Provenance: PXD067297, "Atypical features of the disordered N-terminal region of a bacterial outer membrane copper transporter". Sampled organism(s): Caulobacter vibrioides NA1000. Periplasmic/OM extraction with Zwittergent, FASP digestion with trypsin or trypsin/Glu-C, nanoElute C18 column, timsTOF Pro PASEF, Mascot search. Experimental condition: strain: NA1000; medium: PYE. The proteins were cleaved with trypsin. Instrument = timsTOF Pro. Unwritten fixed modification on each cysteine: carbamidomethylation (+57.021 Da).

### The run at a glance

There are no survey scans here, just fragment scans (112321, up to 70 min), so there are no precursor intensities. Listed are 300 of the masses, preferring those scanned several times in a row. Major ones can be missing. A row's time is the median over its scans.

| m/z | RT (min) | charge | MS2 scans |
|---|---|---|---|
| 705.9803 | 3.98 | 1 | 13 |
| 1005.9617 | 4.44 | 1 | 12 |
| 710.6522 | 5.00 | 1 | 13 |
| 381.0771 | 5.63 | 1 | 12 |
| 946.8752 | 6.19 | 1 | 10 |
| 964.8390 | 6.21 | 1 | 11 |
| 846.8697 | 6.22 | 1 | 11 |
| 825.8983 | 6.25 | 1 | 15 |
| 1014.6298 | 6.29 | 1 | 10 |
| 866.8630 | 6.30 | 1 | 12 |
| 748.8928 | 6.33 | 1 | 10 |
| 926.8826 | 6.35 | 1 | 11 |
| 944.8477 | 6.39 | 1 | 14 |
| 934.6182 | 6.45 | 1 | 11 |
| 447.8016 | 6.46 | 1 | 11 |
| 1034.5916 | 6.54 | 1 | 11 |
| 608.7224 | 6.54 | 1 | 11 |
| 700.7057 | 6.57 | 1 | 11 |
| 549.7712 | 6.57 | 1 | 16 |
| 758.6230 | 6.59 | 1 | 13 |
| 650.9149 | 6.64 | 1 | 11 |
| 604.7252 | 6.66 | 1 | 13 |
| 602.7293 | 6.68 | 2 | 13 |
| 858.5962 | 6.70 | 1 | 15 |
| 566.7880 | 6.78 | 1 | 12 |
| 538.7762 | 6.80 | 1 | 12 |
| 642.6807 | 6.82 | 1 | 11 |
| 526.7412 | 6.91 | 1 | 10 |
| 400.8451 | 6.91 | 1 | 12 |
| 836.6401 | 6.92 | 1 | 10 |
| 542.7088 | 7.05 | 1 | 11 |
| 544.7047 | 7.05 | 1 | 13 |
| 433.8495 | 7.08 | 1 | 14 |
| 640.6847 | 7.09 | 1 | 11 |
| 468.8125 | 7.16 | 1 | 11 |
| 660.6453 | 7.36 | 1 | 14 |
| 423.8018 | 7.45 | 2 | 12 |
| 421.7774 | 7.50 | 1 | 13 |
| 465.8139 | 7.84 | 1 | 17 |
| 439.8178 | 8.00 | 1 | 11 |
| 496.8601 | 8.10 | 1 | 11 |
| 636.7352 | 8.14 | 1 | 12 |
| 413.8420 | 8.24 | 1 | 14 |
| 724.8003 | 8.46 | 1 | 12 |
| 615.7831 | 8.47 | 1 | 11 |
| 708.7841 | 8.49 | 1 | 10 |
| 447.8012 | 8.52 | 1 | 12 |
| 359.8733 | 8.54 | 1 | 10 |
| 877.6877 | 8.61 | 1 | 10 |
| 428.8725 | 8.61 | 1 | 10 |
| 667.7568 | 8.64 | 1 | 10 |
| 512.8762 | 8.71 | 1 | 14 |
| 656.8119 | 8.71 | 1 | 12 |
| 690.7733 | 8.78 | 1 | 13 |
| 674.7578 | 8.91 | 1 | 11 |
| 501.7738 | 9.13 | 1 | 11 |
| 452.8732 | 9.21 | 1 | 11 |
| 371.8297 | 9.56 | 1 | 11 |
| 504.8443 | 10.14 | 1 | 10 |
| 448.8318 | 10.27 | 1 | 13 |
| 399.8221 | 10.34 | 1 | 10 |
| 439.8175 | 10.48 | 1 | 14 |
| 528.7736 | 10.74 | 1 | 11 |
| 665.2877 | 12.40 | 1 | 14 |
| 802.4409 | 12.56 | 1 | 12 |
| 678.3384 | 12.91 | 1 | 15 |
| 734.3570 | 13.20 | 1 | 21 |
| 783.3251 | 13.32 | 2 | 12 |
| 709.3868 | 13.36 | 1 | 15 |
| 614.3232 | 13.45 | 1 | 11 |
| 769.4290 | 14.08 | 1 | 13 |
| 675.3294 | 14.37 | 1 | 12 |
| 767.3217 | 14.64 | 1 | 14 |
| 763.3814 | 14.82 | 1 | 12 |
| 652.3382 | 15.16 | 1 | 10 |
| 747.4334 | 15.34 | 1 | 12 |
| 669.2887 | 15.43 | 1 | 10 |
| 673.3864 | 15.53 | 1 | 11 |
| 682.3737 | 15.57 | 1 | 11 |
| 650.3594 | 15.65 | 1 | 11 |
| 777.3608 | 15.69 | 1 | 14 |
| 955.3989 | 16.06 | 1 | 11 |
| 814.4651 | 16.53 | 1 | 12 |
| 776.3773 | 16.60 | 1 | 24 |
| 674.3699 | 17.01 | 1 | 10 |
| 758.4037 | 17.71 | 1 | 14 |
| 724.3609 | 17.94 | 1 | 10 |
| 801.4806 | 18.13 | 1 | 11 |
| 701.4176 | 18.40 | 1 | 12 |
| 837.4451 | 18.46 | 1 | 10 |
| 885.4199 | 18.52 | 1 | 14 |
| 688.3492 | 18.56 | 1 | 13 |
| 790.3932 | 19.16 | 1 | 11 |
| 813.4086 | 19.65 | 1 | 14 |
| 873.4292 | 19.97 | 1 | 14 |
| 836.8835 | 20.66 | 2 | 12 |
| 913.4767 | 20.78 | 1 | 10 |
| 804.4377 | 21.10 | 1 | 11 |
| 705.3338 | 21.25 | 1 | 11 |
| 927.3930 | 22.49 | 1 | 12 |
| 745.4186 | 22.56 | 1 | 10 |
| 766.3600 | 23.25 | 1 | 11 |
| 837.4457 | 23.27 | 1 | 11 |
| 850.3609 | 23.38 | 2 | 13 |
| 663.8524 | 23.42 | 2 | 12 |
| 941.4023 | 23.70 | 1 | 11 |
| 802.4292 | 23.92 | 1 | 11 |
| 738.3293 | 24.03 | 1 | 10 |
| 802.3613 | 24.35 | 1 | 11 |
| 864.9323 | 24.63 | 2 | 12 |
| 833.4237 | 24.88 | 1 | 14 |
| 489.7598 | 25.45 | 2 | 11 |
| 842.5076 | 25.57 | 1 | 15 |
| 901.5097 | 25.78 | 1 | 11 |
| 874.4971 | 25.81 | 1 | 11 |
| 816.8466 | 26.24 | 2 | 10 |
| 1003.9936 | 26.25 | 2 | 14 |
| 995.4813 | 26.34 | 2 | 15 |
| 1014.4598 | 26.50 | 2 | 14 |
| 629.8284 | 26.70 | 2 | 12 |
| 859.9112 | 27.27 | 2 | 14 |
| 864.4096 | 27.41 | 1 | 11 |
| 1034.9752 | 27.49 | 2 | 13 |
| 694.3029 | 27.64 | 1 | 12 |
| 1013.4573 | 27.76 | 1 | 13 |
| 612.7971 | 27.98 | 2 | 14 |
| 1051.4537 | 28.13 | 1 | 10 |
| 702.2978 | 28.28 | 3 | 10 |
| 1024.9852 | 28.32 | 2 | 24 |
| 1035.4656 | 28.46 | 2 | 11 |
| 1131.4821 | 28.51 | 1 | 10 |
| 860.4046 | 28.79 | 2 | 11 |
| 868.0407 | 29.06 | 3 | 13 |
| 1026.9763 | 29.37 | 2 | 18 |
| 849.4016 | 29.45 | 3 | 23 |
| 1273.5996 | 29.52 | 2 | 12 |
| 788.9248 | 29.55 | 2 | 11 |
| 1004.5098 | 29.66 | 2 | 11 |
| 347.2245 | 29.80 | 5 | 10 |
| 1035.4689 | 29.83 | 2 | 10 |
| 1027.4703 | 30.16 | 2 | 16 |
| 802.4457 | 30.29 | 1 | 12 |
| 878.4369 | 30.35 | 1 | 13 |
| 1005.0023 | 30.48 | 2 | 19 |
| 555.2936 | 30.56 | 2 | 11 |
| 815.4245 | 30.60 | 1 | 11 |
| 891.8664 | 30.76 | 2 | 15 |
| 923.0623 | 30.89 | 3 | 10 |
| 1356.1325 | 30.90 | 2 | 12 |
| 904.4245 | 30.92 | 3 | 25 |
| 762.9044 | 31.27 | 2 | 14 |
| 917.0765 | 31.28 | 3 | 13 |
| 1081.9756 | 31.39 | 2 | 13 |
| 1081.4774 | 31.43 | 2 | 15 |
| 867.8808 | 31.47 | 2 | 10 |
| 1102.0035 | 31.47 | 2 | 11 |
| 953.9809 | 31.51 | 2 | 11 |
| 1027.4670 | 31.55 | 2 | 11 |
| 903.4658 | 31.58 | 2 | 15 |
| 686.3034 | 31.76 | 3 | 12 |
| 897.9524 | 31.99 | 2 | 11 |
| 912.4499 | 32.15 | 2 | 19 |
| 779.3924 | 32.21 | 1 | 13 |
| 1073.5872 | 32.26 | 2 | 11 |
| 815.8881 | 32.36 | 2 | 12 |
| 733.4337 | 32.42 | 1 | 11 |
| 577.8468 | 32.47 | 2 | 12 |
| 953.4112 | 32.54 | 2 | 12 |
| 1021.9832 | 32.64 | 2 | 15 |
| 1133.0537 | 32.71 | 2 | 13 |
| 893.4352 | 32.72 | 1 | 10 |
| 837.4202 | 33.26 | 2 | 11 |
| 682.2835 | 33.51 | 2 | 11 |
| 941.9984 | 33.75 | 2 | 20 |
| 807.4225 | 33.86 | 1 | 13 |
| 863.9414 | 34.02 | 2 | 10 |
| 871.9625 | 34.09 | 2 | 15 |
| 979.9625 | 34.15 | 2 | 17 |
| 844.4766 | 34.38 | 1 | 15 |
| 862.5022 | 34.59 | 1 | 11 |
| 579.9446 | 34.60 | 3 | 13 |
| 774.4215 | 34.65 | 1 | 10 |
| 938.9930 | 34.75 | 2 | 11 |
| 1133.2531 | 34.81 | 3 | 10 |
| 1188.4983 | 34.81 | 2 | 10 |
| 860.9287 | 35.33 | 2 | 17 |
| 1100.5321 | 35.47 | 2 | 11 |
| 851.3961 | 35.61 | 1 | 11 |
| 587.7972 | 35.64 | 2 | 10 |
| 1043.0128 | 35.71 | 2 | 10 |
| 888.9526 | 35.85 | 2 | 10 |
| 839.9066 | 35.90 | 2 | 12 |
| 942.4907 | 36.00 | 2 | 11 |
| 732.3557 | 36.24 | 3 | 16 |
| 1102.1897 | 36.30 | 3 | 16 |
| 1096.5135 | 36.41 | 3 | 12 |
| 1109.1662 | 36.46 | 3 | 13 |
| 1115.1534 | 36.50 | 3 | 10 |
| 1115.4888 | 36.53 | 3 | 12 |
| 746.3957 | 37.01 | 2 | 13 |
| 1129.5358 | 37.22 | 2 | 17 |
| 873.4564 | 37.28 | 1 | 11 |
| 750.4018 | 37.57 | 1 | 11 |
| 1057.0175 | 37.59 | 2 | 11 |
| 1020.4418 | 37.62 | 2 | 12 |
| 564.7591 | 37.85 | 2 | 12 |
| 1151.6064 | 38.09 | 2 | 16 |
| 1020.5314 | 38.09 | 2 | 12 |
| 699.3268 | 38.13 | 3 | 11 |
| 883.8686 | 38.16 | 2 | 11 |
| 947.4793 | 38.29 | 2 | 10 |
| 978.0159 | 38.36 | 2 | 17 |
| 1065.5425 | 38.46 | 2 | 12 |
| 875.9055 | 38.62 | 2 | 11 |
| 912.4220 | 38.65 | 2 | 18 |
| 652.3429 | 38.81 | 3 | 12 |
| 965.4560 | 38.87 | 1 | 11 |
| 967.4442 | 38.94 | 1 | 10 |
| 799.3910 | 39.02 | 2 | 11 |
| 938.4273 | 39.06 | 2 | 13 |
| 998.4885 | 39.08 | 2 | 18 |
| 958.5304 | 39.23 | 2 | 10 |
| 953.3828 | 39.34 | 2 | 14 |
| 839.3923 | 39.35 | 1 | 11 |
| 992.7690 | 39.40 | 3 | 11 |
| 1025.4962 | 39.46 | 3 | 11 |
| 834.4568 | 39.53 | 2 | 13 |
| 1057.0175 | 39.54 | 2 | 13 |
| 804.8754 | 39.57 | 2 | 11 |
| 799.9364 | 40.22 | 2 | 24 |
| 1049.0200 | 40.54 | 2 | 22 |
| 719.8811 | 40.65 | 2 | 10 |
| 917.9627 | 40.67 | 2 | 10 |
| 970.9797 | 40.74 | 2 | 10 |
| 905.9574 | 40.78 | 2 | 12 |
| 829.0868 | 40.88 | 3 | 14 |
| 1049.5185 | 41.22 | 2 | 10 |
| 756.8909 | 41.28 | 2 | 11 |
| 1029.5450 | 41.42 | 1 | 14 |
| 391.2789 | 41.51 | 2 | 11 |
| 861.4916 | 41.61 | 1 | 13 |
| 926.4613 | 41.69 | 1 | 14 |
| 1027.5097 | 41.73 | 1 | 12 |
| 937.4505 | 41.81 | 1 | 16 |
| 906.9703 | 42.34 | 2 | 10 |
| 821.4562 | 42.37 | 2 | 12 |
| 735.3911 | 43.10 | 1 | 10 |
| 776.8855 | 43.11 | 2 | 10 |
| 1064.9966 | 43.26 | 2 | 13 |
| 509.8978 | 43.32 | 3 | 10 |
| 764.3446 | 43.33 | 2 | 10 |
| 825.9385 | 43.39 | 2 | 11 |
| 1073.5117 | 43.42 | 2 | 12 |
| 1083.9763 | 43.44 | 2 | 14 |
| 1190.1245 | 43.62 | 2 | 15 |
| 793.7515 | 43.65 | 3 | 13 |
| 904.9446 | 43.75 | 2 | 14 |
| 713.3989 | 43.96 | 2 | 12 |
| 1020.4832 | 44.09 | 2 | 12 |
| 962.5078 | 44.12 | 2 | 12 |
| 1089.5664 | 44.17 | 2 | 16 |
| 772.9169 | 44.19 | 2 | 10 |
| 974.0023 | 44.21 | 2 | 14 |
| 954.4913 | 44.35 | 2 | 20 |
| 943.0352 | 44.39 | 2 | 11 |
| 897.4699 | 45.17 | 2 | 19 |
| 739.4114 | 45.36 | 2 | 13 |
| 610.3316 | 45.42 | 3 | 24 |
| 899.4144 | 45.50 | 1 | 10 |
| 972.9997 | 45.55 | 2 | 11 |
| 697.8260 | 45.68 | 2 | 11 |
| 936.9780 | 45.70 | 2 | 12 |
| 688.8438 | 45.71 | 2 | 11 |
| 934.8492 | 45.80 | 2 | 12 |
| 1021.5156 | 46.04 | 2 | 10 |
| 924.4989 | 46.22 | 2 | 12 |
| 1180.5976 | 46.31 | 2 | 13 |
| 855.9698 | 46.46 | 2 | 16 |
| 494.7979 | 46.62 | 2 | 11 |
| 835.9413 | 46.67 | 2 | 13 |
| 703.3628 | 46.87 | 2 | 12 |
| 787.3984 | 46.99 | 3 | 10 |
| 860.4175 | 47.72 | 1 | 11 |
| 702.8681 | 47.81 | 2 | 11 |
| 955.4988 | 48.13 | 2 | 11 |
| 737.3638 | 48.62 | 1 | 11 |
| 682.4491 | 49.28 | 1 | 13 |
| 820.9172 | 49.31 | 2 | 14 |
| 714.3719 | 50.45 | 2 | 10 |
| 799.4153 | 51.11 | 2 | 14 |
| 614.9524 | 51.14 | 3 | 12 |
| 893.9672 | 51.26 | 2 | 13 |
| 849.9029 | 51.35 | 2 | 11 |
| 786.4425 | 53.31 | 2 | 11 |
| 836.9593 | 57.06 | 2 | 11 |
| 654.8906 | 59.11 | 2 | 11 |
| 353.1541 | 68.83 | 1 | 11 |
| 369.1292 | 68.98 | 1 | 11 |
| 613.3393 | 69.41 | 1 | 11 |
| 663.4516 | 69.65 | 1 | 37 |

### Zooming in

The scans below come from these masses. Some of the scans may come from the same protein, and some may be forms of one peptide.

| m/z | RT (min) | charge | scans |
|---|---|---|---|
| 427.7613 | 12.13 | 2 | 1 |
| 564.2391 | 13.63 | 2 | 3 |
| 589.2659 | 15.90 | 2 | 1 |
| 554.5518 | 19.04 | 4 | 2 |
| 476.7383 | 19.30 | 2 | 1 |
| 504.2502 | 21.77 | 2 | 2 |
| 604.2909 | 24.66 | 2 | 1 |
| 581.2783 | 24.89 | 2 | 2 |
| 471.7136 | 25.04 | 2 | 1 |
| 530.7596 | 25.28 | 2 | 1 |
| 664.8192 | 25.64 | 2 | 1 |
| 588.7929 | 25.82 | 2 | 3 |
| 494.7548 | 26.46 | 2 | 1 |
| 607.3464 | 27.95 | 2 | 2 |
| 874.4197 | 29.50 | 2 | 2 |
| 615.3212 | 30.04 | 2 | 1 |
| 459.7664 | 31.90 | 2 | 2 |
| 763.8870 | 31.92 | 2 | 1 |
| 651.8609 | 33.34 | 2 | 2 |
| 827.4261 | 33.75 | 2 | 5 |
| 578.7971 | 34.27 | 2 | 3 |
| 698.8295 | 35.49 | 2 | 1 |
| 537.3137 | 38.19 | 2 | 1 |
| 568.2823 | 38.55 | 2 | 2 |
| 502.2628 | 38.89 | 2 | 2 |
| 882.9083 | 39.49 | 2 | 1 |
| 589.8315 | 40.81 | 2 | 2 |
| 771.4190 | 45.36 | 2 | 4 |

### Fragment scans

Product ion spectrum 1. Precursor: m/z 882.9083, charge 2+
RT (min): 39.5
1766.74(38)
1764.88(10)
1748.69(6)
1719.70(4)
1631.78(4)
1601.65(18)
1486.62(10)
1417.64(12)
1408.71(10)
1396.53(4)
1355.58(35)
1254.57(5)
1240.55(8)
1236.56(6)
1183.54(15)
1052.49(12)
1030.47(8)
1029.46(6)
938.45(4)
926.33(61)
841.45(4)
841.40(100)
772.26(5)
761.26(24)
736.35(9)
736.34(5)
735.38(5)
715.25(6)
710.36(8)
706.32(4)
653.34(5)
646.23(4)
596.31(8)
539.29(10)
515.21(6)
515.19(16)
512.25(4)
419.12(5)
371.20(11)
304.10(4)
Peak assignments:
y6	736.35
b10	1029.46
b12 +PQ	1254.57
b13 +Y	1417.64
b15 +LT	1631.78
b12-H2O	1236.56
Peptide candidates: {"LAIMDQDGANPQYLTD": 0.75}
Source protein: Tol-Pal system protein TolB (tolB, Q9A3H4), if the peptide is right

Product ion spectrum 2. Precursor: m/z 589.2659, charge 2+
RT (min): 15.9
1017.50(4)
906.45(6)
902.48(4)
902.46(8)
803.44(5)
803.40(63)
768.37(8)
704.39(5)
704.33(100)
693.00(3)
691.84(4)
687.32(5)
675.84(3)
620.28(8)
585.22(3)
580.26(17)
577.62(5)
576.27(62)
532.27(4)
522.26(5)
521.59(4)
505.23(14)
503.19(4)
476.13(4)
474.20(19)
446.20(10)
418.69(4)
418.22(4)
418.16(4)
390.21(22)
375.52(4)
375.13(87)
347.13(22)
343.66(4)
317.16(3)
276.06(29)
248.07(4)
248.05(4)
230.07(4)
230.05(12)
Peak assignments:
y4	390.21
y5 +D	505.23
y6 +A	576.27
y7 +Q	704.33
y8 +V	803.40
y9 +V	902.46
y10 +D	1017.50
b2 +CD	276.06
b3 +V	375.13
b4 +V	474.20
y7-H2O(2+)	343.66
a2	248.07
a3	347.13
p-H2O(2+)	580.26
Peptide candidates: {"CDVVQADGGTR": 0.99}
Source protein: Ribonuclease PH (rph, B8GXP2)

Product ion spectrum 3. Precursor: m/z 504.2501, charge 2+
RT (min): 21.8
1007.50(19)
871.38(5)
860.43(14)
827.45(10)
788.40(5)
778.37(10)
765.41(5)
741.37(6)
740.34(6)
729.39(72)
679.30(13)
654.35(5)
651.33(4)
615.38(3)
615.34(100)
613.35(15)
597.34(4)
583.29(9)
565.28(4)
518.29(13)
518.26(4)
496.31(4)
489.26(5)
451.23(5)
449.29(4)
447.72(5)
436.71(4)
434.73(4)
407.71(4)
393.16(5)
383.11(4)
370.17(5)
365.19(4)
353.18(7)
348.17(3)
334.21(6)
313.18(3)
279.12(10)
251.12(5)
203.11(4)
Peak assignments:
y5	518.29
y6 +P	615.34
y7 +N	729.39
y7(2+)	365.19
y8 +M	860.43
b2 +FM	279.12
b3 +N	393.16
a2	251.12
p	1007.50
int(PGQS)	370.17
Peptide candidates: {"FMNPGQSVK": 0.98}
Source protein: Cysteine synthase (CCNA_01493, A0A0H3C9I7)

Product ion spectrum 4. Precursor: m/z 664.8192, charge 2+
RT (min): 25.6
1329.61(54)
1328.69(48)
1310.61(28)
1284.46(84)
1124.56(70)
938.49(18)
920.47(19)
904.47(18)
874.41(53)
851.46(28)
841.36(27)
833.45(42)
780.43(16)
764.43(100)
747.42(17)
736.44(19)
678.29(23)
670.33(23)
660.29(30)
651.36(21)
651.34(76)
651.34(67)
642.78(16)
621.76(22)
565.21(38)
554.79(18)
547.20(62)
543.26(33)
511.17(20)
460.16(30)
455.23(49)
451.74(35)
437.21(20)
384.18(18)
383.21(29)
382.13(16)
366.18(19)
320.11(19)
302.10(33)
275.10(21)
Peak assignments:
y3 +DGE	320.11
y6 +SSA	565.21
y7 +L	678.29
y9 +PV	874.41
b5	455.23
b7 +PV	651.34
b8 +L	764.43
b9 +S	851.46
b10 +S	938.49
b12 +AD	1124.56
y3-H2O	302.10
y5-H2O	460.16
y6-H2O	547.20
y7-H2O	660.29
b5-H2O	437.21
b9-H2O	833.45
b10-H2O	920.47
int(PQGT)	384.18
Peptide candidates: {"APQGTPVLSSADGE": 0.99}
Source protein: Cell division protein DipM (dipM, A0A0H3C9Q9)

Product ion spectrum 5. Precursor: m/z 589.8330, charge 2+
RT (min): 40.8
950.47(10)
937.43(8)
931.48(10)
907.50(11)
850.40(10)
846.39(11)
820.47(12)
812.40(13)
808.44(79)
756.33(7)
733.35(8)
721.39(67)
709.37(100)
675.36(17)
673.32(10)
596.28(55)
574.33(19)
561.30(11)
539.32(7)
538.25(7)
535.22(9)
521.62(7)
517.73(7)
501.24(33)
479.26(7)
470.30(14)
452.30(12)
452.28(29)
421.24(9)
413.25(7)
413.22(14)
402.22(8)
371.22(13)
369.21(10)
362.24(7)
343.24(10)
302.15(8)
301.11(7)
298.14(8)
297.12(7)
Peak assignments:
y6	596.28
y7 +I	709.37
y8 +V	808.44
y9 +V	907.50
b4	371.22
b5 +V	470.30
b5-H2O	452.28
Peptide candidates: {"LGTVVIGGGFMK": 0.85}
Source protein: Acyl-CoA dehydrogenase, short-chain specific (CCNA_01369, A0A0H3C7X5)

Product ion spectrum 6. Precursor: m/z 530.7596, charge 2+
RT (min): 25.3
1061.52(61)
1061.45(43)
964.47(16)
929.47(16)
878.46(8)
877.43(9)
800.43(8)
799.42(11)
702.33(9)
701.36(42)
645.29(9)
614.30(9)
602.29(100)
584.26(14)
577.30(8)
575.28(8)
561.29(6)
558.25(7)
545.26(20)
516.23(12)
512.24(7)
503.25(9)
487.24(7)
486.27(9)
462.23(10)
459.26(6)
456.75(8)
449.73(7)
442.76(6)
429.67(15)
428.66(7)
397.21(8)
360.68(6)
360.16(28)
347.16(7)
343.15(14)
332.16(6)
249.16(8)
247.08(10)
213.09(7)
Peak assignments:
y3 +GDR	347.16
y5 +PT	545.26
y6 +G	602.29
y7 +V	701.36
y9 +DL	929.47
b2 +MD	247.08
b3 +L	360.16
a3	332.16
Peptide candidates: {"MDLVGPTGDR": 0.99}
Source protein: Single-stranded-DNA-specific exonuclease RecJ (recJ, A0A0H3C6L4)

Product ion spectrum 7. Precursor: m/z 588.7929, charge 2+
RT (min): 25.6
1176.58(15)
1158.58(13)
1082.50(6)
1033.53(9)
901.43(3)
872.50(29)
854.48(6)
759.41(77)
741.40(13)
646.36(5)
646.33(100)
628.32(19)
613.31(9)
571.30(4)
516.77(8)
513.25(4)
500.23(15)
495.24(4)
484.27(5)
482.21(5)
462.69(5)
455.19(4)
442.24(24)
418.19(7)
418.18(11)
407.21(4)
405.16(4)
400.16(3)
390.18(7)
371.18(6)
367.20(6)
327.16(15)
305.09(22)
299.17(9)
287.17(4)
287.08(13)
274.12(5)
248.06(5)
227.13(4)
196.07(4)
Peak assignments:
y4	442.24
y6 +GF	646.33
y7 +I	759.41
y8 +L	872.50
y9(2+) +C	516.77
b3 +GSC	305.09
b4 +L	418.18
y3-H2O	367.20
y5-H2O	571.30
y6-H2O	628.32
y7-H2O	741.40
y8-H2O	854.48
b3-H2O	287.08
b4-H2O	400.16
b5-H2O	513.25
a4	390.18
p	1176.58
Peptide candidates: {"GSCLIGFGHTK": 0.99}
Source protein: Ribonuclease PH (rph, B8GXP2)

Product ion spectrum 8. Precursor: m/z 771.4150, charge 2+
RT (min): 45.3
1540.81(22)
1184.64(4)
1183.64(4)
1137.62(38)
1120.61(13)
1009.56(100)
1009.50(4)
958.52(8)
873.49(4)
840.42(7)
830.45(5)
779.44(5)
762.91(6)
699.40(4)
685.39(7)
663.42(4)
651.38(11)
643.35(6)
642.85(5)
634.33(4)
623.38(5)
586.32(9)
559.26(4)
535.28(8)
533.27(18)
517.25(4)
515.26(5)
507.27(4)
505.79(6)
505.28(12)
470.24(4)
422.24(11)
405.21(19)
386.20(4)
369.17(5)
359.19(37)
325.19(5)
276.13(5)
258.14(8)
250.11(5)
Peak assignments:
y3 +PDK	359.19
y6 +AGV	586.32
y7 +V	685.39
y10 +PLN	1009.56
y10(2+)	505.28
y11 +Q	1137.62
y12(2+) +F	642.85
y13(2+) +L	699.40
b3 +SGL	258.14
b4 +F	405.21
b5 +Q	533.27
b12	1183.64
y11-NH3	1120.61
y12-NH3(2+)	634.33
b5-H2O	515.26
b8-NH3	840.42
p-NH3(2+)	762.91
int(PLN)	325.19
y12(2+) isotope	643.35
b12 isotope	1184.64
Peptide candidates: {"SGLFQPLNVAGVPDK": 0.99}
Source protein: Tol-Pal system protein TolB (tolB, Q9A3H4)

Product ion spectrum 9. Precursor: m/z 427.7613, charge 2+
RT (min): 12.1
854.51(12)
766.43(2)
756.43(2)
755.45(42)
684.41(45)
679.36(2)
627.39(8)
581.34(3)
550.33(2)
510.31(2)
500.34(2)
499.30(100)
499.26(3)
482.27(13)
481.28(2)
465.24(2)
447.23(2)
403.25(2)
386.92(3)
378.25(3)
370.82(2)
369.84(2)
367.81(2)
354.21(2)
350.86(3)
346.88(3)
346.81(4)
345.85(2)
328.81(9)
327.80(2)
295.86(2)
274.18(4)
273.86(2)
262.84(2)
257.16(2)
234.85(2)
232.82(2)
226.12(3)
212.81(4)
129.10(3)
Peak assignments:
y2 +VR	274.18
y4 +PQ	499.30
y5 +K	627.39
y6 +G	684.41
y7 +A	755.45
b6	581.34
y2-NH3	257.16
y4-H2O	481.28
y4-NH3	482.27
int(PQ)	226.12
int(KPQ)	354.21
Peptide candidates: {"VAGKPQVR": 0.99}
Source protein: Cell division protein DipM (dipM, A0A0H3C9Q9)

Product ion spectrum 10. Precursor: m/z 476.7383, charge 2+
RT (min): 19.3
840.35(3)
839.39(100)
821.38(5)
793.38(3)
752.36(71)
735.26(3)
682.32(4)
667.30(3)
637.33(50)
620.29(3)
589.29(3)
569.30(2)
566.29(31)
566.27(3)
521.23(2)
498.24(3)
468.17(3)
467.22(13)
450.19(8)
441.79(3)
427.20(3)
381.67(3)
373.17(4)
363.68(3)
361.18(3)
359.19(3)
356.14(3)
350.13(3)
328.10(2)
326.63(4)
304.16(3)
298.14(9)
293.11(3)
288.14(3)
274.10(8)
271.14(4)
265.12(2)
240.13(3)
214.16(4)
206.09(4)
Peak assignments:
y2 +ER	304.16
y3 +Y	467.22
y4 +V	566.29
y5 +A	637.33
y6 +D	752.36
y7 +S	839.39
y7-H2O	821.38
b3-H2O	298.14
int(SDAV)	373.17
Peptide candidates: {"ISDAVYER": 0.99}
Source protein: Tol-Pal system protein TolB (tolB, Q9A3H4)

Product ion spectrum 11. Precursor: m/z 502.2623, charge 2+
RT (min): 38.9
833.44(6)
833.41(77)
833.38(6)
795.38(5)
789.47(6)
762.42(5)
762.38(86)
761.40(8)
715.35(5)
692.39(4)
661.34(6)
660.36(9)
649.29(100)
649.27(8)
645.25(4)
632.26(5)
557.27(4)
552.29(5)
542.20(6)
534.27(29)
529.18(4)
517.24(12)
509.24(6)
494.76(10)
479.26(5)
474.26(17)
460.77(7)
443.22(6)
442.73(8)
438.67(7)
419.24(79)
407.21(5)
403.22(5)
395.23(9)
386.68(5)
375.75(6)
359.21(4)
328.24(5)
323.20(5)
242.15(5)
Peak assignments:
y3 +PFR	419.24
y4 +D	534.27
y5 +D	649.29
y6 +I	762.38
y7 +A	833.41
b3 +GLA	242.15
y4-NH3	517.24
y5-NH3	632.26
Peptide candidates: {"GLAIDDPFR": 0.99}
Source protein: Cysteine synthase (CCNA_01493, A0A0H3C9I7)

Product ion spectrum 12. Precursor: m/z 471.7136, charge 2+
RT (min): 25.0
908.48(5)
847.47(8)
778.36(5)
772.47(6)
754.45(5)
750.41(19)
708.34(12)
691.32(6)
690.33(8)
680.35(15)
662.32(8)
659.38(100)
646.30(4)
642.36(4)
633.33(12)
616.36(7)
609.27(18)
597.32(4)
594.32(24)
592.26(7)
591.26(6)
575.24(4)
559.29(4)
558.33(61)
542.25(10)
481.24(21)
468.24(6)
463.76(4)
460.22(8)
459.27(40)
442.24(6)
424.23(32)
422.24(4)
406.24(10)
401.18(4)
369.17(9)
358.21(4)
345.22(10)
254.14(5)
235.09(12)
Peak assignments:
y2 +SE	235.09
b5	609.27
b6 +V	708.34
b5-H2O	591.26
b6-H2O	690.33
b6-NH3	691.32
a6	680.35
Peptide candidates: {"KFDMSVSE": 0.45}
Source protein: Cell division protein DipM (dipM, A0A0H3C9Q9), if the peptide is right

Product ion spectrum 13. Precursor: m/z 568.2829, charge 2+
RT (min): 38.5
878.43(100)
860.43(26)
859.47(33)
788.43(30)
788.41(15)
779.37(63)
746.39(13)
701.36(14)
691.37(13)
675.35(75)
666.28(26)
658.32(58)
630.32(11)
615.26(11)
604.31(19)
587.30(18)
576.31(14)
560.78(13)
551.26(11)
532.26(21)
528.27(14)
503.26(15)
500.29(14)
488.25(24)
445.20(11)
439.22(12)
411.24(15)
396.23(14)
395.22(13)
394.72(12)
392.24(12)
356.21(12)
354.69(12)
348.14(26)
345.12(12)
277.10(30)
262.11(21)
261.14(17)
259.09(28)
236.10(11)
Peak assignments:
y2 +EE	277.10
y3 +A	348.14
y5 +AL	532.26
b6	604.31
b7 +A	675.35
b8 +L	788.43
b9 +A	859.47
y2-H2O	259.09
b7-NH3	658.32
a6	576.31
Peptide candidates: {"FNVTAAALAEE": 0.99}
Source protein: Cell division protein DipM (dipM, A0A0H3C9Q9)

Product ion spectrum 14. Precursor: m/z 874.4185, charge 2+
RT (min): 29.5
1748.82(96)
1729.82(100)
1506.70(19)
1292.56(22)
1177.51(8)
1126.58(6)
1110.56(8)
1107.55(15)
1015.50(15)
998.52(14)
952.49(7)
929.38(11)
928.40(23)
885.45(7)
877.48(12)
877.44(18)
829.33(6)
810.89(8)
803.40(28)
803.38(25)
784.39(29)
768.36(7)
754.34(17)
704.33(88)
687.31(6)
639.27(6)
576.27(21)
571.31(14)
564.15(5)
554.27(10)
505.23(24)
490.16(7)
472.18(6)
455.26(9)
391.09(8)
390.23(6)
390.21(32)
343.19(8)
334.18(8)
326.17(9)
Compared with scan 2, the neutral mass is about 570.31 Da heavier. Shared peaks include scan 2's y4, y5, y6, y7 and y8.
Peak assignments:
y4	390.21
y5 +D	505.23
y6 +A	576.27
y7 +Q	704.33
y8 +V	803.40
y11 +CDV	1177.51
y12 +D	1292.56
y14 +TL	1506.70
b3 +QIT	343.19
b5 +LD	571.31
y7-NH3	687.31
y9-NH3	885.45
b3-NH3	326.17
b7-NH3	829.33
b8-NH3	928.40
int(DCD)	391.09
int(DCDV)	490.16
Peptide candidates: {"QITLDCDVVQADGGTR": 0.99}
Source protein: Ribonuclease PH (rph, B8GXP2)

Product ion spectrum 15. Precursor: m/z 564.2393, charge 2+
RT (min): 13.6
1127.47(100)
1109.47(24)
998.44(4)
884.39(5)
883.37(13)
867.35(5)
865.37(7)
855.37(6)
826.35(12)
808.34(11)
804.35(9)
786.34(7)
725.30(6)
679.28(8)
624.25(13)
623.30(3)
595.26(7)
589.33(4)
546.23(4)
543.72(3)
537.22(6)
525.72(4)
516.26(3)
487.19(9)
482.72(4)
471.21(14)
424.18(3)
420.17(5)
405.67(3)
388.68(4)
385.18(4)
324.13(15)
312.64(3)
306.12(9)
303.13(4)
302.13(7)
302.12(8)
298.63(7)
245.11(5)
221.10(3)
Peak assignments:
y2 +PE	245.11
y3 +G	302.13
y7	804.35
y8(2+) +H	471.21
b3 +DAH	324.13
b4 +Y	487.19
b5 +H	624.25
b5(2+)	312.64
b6 +T	725.30
b7 +T	826.35
b8 +G	883.37
y4-H2O	385.18
y7-H2O	786.34
b3-H2O	306.12
b7-H2O	808.34
b8-H2O	865.37
a8	855.37
p	1127.47
Peptide candidates: {"DAHYHTTGPE": 0.99}
Source protein: Cysteine synthase (CCNA_01493, A0A0H3C9I7)

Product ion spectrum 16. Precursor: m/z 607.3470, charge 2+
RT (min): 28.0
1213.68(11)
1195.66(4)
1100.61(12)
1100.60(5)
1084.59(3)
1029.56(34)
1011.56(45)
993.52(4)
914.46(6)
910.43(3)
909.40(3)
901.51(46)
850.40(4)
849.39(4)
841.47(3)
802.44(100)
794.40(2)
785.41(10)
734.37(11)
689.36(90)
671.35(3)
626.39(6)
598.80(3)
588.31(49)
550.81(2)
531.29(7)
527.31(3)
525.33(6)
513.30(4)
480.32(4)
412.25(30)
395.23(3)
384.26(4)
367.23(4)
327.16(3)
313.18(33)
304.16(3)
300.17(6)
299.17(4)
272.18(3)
Peak assignments:
y2 +ER	304.16
y4 +NL	531.29
y5 +G	588.31
y6 +T	689.36
y7 +I	802.44
y8 +V	901.51
y9 +Q	1029.56
y10 +A	1100.61
y10(2+)	550.81
b3 +IAQ	313.18
b4 +V	412.25
b5 +I	525.33
b6 +T	626.39
y6-H2O	671.35
y7-NH3	785.41
y9-H2O	1011.56
b4-NH3	395.23
p	1213.68
int(AQV)	299.17
Peptide candidates: {"IAQVITGNLER": 0.99}
Source protein: Tol-Pal system protein TolB (tolB, Q9A3H4)

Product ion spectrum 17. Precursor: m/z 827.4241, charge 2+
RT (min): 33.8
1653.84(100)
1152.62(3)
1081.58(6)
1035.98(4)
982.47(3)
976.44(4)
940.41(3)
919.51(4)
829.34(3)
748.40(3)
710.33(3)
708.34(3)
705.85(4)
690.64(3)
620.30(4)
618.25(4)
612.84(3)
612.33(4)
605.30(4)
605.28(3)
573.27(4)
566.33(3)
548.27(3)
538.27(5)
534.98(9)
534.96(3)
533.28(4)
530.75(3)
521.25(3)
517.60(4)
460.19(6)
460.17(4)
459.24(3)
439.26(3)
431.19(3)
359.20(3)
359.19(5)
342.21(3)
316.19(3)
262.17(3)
Peak assignments:
y3 +PSR	359.20
y6 +FNK	748.40
y9 +YGI	1081.58
y10 +A	1152.62
y11(2+) +A	612.33
b4	431.19
b6 +AA	573.27
p	1653.84
Peptide candidates: {"IMADAAYGIFNKPSR": 0.80}
Source protein: Short chain dehydrogenase (CCNA_00405, A0A0H3C4I2), if the peptide is right

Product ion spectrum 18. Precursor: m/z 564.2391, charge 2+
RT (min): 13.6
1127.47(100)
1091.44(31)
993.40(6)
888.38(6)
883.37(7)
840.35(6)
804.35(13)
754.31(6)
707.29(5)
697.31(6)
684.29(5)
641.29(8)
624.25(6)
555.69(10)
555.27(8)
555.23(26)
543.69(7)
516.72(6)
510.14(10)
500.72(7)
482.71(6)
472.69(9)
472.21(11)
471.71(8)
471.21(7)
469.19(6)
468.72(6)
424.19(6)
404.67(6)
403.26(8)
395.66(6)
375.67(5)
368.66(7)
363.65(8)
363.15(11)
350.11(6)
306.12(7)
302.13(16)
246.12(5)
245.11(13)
The same precursor as scan 15 and at about the same time. The peaks in common include scan 15's b5, b8, y2, y3, y7 and y8(2+).
Peak assignments:
y2 +PE	245.11
y3 +G	302.13
y6 +HTT	641.29
y7 +Y	804.35
y8(2+) +H	471.21
b5	624.25
b6(2+) +T	363.15
b8 +TG	883.37
b3-H2O	306.12
b6-H2O	707.29
b7-H2O(2+)	404.67
p-H2O(2+)	555.23
p	1127.47
Peptide candidates: {"DAHYHTTGPE": 0.99}
Source protein: Cysteine synthase (CCNA_01493, A0A0H3C9I7)

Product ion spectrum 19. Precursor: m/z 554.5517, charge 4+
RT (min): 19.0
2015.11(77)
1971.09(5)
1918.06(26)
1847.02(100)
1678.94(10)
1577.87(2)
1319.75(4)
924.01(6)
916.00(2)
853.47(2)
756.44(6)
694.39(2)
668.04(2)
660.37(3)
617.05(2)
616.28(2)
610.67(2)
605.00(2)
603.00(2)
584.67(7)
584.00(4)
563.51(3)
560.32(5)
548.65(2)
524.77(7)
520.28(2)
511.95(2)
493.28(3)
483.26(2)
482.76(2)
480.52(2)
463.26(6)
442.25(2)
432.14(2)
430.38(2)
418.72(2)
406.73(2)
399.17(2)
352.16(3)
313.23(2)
Peak assignments:
y7(2+)	406.73
y8(2+) +A	442.25
y15	1577.87
y16 +T	1678.94
y16(3+)	560.32
y17(3+) +A	584.00
y18 +P	1847.02
y18(2+)	924.01
y19 +A	1918.06
y20 +P	2015.11
y6-NH3	694.39
Peptide candidates: {"AEPAPATTRPATPAATPSRPVR": 0.90}
Source protein: Cell division protein DipM (dipM, A0A0H3C9Q9)

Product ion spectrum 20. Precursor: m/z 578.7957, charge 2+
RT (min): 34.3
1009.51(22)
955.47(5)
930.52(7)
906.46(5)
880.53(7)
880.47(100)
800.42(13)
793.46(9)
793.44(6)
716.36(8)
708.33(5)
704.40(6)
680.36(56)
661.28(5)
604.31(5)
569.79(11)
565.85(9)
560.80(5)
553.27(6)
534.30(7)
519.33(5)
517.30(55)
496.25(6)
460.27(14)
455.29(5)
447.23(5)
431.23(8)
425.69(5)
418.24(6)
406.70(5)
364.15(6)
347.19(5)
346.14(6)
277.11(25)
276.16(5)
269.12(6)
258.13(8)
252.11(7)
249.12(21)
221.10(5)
Peak assignments:
y2 +EK	276.16
y3 +A	347.19
y4 +L	460.27
y5 +G	517.30
y6 +Y	680.36
y7 +L	793.44
y8 +S	880.47
y9 +E	1009.51
b2 +FE	277.11
b3 +S	364.15
y9-H2O(2+)	496.25
b3-H2O	346.14
a2	249.12
p-H2O(2+)	569.79
Peptide candidates: {"FESLYGLAEK": 0.99}
Source protein: Ribonuclease PH (rph, B8GXP2)

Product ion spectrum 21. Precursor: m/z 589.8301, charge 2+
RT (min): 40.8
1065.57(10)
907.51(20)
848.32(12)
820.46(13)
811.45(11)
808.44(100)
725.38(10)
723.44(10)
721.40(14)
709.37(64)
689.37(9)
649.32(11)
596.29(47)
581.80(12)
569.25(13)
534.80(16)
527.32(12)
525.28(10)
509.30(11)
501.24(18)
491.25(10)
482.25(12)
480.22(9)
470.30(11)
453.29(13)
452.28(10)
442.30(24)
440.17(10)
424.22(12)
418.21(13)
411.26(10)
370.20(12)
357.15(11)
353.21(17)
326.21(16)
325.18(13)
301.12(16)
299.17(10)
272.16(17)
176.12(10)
Same precursor as scan 5 and at about the same time. The peaks in common include that scan's b5, y6, y7, y8 and y9.
Peak assignments:
y4	482.25
y6 +GG	596.29
y7 +I	709.37
y8 +V	808.44
y9 +V	907.51
y11 +GT	1065.57
b3 +LGT	272.16
b5 +VV	470.30
b4-H2O	353.21
b5-H2O	452.28
Peptide candidates: {"LGTVVIGGGFMK": 0.99}
Source protein: Acyl-CoA dehydrogenase, short-chain specific (CCNA_01369, A0A0H3C7X5)

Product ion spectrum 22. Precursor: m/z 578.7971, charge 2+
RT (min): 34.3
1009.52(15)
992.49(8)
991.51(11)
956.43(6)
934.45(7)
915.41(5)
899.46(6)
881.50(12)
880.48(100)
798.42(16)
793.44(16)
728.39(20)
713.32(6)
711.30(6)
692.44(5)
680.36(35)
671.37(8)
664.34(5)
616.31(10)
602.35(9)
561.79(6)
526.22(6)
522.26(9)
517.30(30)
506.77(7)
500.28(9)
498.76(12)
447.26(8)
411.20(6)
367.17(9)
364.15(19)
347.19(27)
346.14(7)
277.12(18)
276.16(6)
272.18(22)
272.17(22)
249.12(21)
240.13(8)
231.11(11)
The same precursor as scan 20 and at about the same time. Shared peaks include that scan's b3, y2, y3, y5, y6, y7, y8 and y9.
Peak assignments:
y2 +EK	276.16
y3 +A	347.19
y5 +GL	517.30
y6 +Y	680.36
y7 +L	793.44
y8 +S	880.48
y9 +E	1009.52
b2 +FE	277.12
b3 +S	364.15
y9-H2O	991.51
b3-H2O	346.14
b9-H2O	992.49
a2	249.12
int(LYGL)	447.26
Peptide candidates: {"FESLYGLAEK": 0.99}
Source protein: Ribonuclease PH (rph, B8GXP2)

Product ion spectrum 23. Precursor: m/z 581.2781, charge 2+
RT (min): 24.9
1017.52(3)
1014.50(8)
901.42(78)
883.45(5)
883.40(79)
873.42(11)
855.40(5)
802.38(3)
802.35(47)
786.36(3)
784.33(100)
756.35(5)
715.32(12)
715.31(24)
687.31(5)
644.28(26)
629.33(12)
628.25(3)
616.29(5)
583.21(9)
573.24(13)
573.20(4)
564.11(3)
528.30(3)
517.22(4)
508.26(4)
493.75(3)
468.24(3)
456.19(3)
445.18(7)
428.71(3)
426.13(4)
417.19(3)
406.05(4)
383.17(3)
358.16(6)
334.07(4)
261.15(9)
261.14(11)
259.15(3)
Peak assignments:
y2 +IE	261.15
b4	445.18
b6 +AG	573.24
b7 +A	644.28
b8 +A	715.31
b8(2+)	358.16
b9 +S	802.35
b10 +V	901.42
b11 +I	1014.50
b9-H2O	784.33
b10-H2O	883.40
a4	417.19
a7	616.29
a10	873.42
Peptide candidates: {"HSGYAGAASVIE": 0.99}
Source protein: Acyl-CoA dehydrogenase, short-chain specific (CCNA_01369, A0A0H3C7X5)

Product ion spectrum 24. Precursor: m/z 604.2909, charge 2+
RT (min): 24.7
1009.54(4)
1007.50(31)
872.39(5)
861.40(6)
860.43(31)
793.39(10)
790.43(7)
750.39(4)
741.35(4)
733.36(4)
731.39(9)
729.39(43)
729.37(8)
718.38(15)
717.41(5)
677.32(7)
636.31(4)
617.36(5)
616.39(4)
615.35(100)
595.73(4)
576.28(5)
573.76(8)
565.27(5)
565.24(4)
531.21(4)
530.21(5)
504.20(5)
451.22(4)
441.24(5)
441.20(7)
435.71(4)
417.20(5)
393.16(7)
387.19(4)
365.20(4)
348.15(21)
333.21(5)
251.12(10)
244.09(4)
Relative to scan 3, this peptide measures about 200.08 Da heavier. Recurring here: scan 3's y6, y7, y7(2+) and y8.
Peak assignments:
y3 +SVK	333.21
y6 +PGQ	615.35
y7 +N	729.39
y7(2+)	365.20
y8 +M	860.43
y9 +F	1007.50
b3 +AEF	348.15
int(FMN)	393.16
Peptide candidates: {"AEFMNPGQSVK": 0.99}
Source protein: Cysteine synthase (CCNA_01493, A0A0H3C9I7)

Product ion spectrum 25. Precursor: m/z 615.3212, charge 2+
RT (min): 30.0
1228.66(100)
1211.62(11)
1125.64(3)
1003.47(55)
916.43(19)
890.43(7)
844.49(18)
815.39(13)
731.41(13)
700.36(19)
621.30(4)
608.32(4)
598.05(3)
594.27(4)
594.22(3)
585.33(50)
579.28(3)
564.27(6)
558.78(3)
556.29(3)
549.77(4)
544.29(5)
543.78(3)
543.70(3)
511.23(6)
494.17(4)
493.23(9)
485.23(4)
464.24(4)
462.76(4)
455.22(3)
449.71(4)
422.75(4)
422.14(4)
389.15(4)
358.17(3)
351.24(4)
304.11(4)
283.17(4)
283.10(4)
Peak assignments:
y5	585.33
y6 +D	700.36
y7 +D	815.39
y8 +T	916.43
y9 +S	1003.47
y10(2+) +L	558.78
y3-NH3	358.17
y8-H2O(2+)	449.71
y9-H2O(2+)	493.23
y10-H2O(2+)	549.77
int(STD)	304.11
int(DPLE)	455.22
Peptide candidates: {"LLSTDDPLEAR": 0.99}
Source protein: Single-stranded-DNA-specific exonuclease RecJ (recJ, A0A0H3C6L4)

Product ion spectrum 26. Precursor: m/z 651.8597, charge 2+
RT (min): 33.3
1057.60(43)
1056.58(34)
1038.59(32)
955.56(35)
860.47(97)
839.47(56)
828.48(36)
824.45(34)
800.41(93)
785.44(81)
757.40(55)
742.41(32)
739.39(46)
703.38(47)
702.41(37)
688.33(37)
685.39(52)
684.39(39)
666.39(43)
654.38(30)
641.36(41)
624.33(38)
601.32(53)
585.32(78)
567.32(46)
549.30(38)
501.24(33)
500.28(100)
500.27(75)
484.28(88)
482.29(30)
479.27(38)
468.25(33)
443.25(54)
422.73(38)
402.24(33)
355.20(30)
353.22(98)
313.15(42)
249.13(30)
Peak assignments:
y4	443.25
y5 +G	500.27
y6 +T	601.32
b7	702.41
b9 +TG	860.47
b11 +PV	1056.58
b5-H2O	484.28
b6-H2O	585.32
b7-H2O	684.39
b8-H2O	785.44
b11-H2O	1038.59
int(GPVV)	353.22
int(VTGP)	355.20
Peptide candidates: {"TVVTTTVTGPVVE": 0.90}
Source protein: Cell division protein DipM (dipM, A0A0H3C9Q9)

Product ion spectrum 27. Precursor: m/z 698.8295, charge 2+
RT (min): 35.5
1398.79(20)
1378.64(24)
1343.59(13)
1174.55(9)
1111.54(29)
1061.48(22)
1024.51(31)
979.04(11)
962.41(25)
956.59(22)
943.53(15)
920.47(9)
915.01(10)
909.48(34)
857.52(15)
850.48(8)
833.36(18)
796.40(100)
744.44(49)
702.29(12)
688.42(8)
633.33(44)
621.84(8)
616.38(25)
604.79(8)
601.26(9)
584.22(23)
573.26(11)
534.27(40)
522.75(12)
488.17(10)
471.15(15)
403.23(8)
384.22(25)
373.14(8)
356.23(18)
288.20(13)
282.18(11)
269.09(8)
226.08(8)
Peak assignments:
y2 +LR	288.20
y3 +D	403.23
y4 +M	534.27
y5 +V	633.33
y6 +Y	796.40
y7 +I	909.48
y8 +D	1024.51
y9 +S	1111.54
b4	373.14
b5 +D	488.17
b6 +I	601.26
y10-NH3(2+)	604.79
b3-NH3	269.09
b5-NH3	471.15
b6-NH3	584.22
a6	573.26
Peptide candidates: {"NGNSDIYVMDLR": 0.99}
Source protein: Tol-Pal system protein TolB (tolB, Q9A3H4)

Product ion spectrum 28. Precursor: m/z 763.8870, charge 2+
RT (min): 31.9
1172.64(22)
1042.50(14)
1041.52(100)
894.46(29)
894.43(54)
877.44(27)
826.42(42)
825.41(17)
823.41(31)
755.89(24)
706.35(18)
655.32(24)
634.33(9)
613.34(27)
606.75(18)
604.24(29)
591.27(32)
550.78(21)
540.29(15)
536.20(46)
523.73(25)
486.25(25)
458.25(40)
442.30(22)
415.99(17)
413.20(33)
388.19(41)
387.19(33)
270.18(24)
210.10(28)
Peak assignments:
y4	540.29
y5 +D	655.32
y7 +PA	823.41
y8 +A	894.43
y9 +F	1041.52
b4	387.19
b5 +V	486.25
Peptide candidates: {"LTDGVFAPADLDHR": 0.90}
Source protein: Acetyltransferase (CCNA_02292, A0A0H3CA20)

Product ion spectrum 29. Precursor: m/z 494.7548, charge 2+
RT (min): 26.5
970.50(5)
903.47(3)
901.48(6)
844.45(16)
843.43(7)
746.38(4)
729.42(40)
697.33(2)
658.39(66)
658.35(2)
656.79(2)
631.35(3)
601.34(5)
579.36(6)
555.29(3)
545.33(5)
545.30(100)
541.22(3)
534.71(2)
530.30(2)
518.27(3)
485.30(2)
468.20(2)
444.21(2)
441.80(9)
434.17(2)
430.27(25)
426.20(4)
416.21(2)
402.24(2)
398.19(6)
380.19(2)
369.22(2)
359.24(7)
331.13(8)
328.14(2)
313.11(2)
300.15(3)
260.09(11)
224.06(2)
Peak assignments:
y3 +IAR	359.24
y4 +A	430.27
y5 +D	545.30
y6 +L	658.39
y7 +A	729.42
y8 +D	844.45
y9 +G	901.48
b3 +SGD	260.09
b4 +A	331.13
b5 +L	444.21
b4-H2O	313.11
b5-H2O	426.20
b6-H2O	541.22
Peptide candidates: {"SGDALDAIAR": 0.99}
Source protein: Cell division protein DipM (dipM, A0A0H3C9Q9)

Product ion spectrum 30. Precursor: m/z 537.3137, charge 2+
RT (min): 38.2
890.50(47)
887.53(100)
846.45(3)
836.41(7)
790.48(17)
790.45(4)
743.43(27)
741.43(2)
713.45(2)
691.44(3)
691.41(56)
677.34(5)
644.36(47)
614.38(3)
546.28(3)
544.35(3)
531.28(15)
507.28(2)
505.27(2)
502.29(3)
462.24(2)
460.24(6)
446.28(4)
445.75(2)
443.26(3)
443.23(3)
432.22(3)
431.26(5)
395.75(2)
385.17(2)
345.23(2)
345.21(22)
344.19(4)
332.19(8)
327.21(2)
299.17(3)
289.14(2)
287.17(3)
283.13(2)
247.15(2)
Peak assignments: no ion series assigned
Peptide candidates: no reliable match
A peptide near this m/z would explain some peaks: AIFVIADPTK/2 at m/z 537.81, with b4 431.26, y4 460.24, y5 531.28, b5 544.35, y6 644.36, y7 743.43, y8 890.50

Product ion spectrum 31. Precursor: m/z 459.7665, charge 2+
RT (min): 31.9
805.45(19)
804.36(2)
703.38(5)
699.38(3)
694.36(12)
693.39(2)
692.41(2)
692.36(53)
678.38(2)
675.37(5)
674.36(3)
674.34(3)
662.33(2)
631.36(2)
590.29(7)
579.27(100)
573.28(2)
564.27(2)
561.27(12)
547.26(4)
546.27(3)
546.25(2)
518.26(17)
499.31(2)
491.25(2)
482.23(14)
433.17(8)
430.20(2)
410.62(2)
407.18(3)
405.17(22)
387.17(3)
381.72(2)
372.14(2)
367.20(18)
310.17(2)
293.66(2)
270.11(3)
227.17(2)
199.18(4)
Peak assignments:
y2 +YK	310.17
y3 +G	367.20
y4 +D	482.23
y5 +P	579.27
y6 +L	692.36
y7 +L	805.45
y5-H2O	561.27
y6-H2O	674.34
a2	199.18
int(PDG)	270.11
int(PDGY)	433.17
Peptide candidates: {"LLLPDGYK": 0.99}
Source protein: Cell division protein DipM (dipM, A0A0H3C9Q9)

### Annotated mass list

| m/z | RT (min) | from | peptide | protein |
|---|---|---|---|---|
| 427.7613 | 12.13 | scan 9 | VAGKPQVR | dipM |
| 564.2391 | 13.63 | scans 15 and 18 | DAHYHTTGPE | Cysteine synthase (A0A0H3C9I7) |
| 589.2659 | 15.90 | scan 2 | CDVVQADGGTR | rph |
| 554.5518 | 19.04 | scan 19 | AEPAPATTRPATPAATPSRPVR | dipM |
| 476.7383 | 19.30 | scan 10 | ISDAVYER | tolB |
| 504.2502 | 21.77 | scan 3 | FMNPGQSVK | Cysteine synthase (A0A0H3C9I7) |
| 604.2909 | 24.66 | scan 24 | AEFMNPGQSVK | Cysteine synthase (A0A0H3C9I7) |
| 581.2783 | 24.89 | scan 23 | HSGYAGAASVIE | Acyl-CoA dehydrogenase, short-chain specific (A0A0H3C7X5) |
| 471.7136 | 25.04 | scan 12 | KFDMSVSE (only a guess) | dipM, if the peptide is right |
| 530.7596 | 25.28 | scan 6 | MDLVGPTGDR | recJ |
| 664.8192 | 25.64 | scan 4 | APQGTPVLSSADGE | dipM |
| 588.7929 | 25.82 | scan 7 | GSCLIGFGHTK | rph |
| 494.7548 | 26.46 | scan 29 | SGDALDAIAR | dipM |
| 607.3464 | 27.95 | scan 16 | IAQVITGNLER | tolB |
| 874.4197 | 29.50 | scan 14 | QITLDCDVVQADGGTR | rph |
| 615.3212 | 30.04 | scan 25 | LLSTDDPLEAR | recJ |
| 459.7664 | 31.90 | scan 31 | LLLPDGYK | dipM |
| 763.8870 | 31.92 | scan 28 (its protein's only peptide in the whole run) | LTDGVFAPADLDHR | Acetyltransferase (A0A0H3CA20) (rests on one peptide) |
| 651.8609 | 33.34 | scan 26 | TVVTTTVTGPVVE | dipM |
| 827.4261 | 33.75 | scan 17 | IMADAAYGIFNKPSR (uncertain) | Short chain dehydrogenase (A0A0H3C4I2), if the peptide is right |
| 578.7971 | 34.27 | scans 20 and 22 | FESLYGLAEK | rph |
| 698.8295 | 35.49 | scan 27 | NGNSDIYVMDLR | tolB |
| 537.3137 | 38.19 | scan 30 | unknown | - |
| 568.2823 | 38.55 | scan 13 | FNVTAAALAEE | dipM |
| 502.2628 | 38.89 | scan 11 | GLAIDDPFR | Cysteine synthase (A0A0H3C9I7) |
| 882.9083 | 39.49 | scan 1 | LAIMDQDGANPQYLTD (uncertain) | tolB, if the peptide is right |
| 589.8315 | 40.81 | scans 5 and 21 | LGTVVIGGGFMK | Acyl-CoA dehydrogenase, short-chain specific (A0A0H3C7X5) |
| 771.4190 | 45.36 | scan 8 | SGLFQPLNVAGVPDK | tolB |

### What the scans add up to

- Scans 2, 7, 14, 20 and 22: 4 peptides of Ribonuclease PH (rph, B8GXP2). These scans cover residues 26-36, 111-126 and 214-223 of its 238 residues.
- Scans 3, 11, 15, 18 and 24: 4 peptides of Cysteine synthase (CCNA_01493, A0A0H3C9I7). These scans cover residues 34-44, 159-168 and 247-255 of its 332 residues.
- Scans 4, 9, 13, 19, 26, 29 and 31: 7 peptides of Cell division protein DipM (dipM, A0A0H3C9Q9). These scans cover residues 103-123, 127-136, 188-198, 213-220, 242-263 and 510-523 of its 609 residues. Scan 12 may belong here too.
- Scans 5, 21 and 23: 2 peptides of Acyl-CoA dehydrogenase, short-chain specific (CCNA_01369, A0A0H3C7X5). These scans cover residues 89-112 of its 379 residues.
- Scans 6 and 25: 2 peptides of Single-stranded-DNA-specific exonuclease RecJ (recJ, A0A0H3C6L4). These scans cover residues 329-339 and 540-549 of its 606 residues.
- Scans 8, 10, 16 and 27: 4 peptides of Tol-Pal system protein TolB (tolB, Q9A3H4). These scans cover residues 55-80, 148-155 and 266-277 of its 432 residues. Scan 1 may belong here too.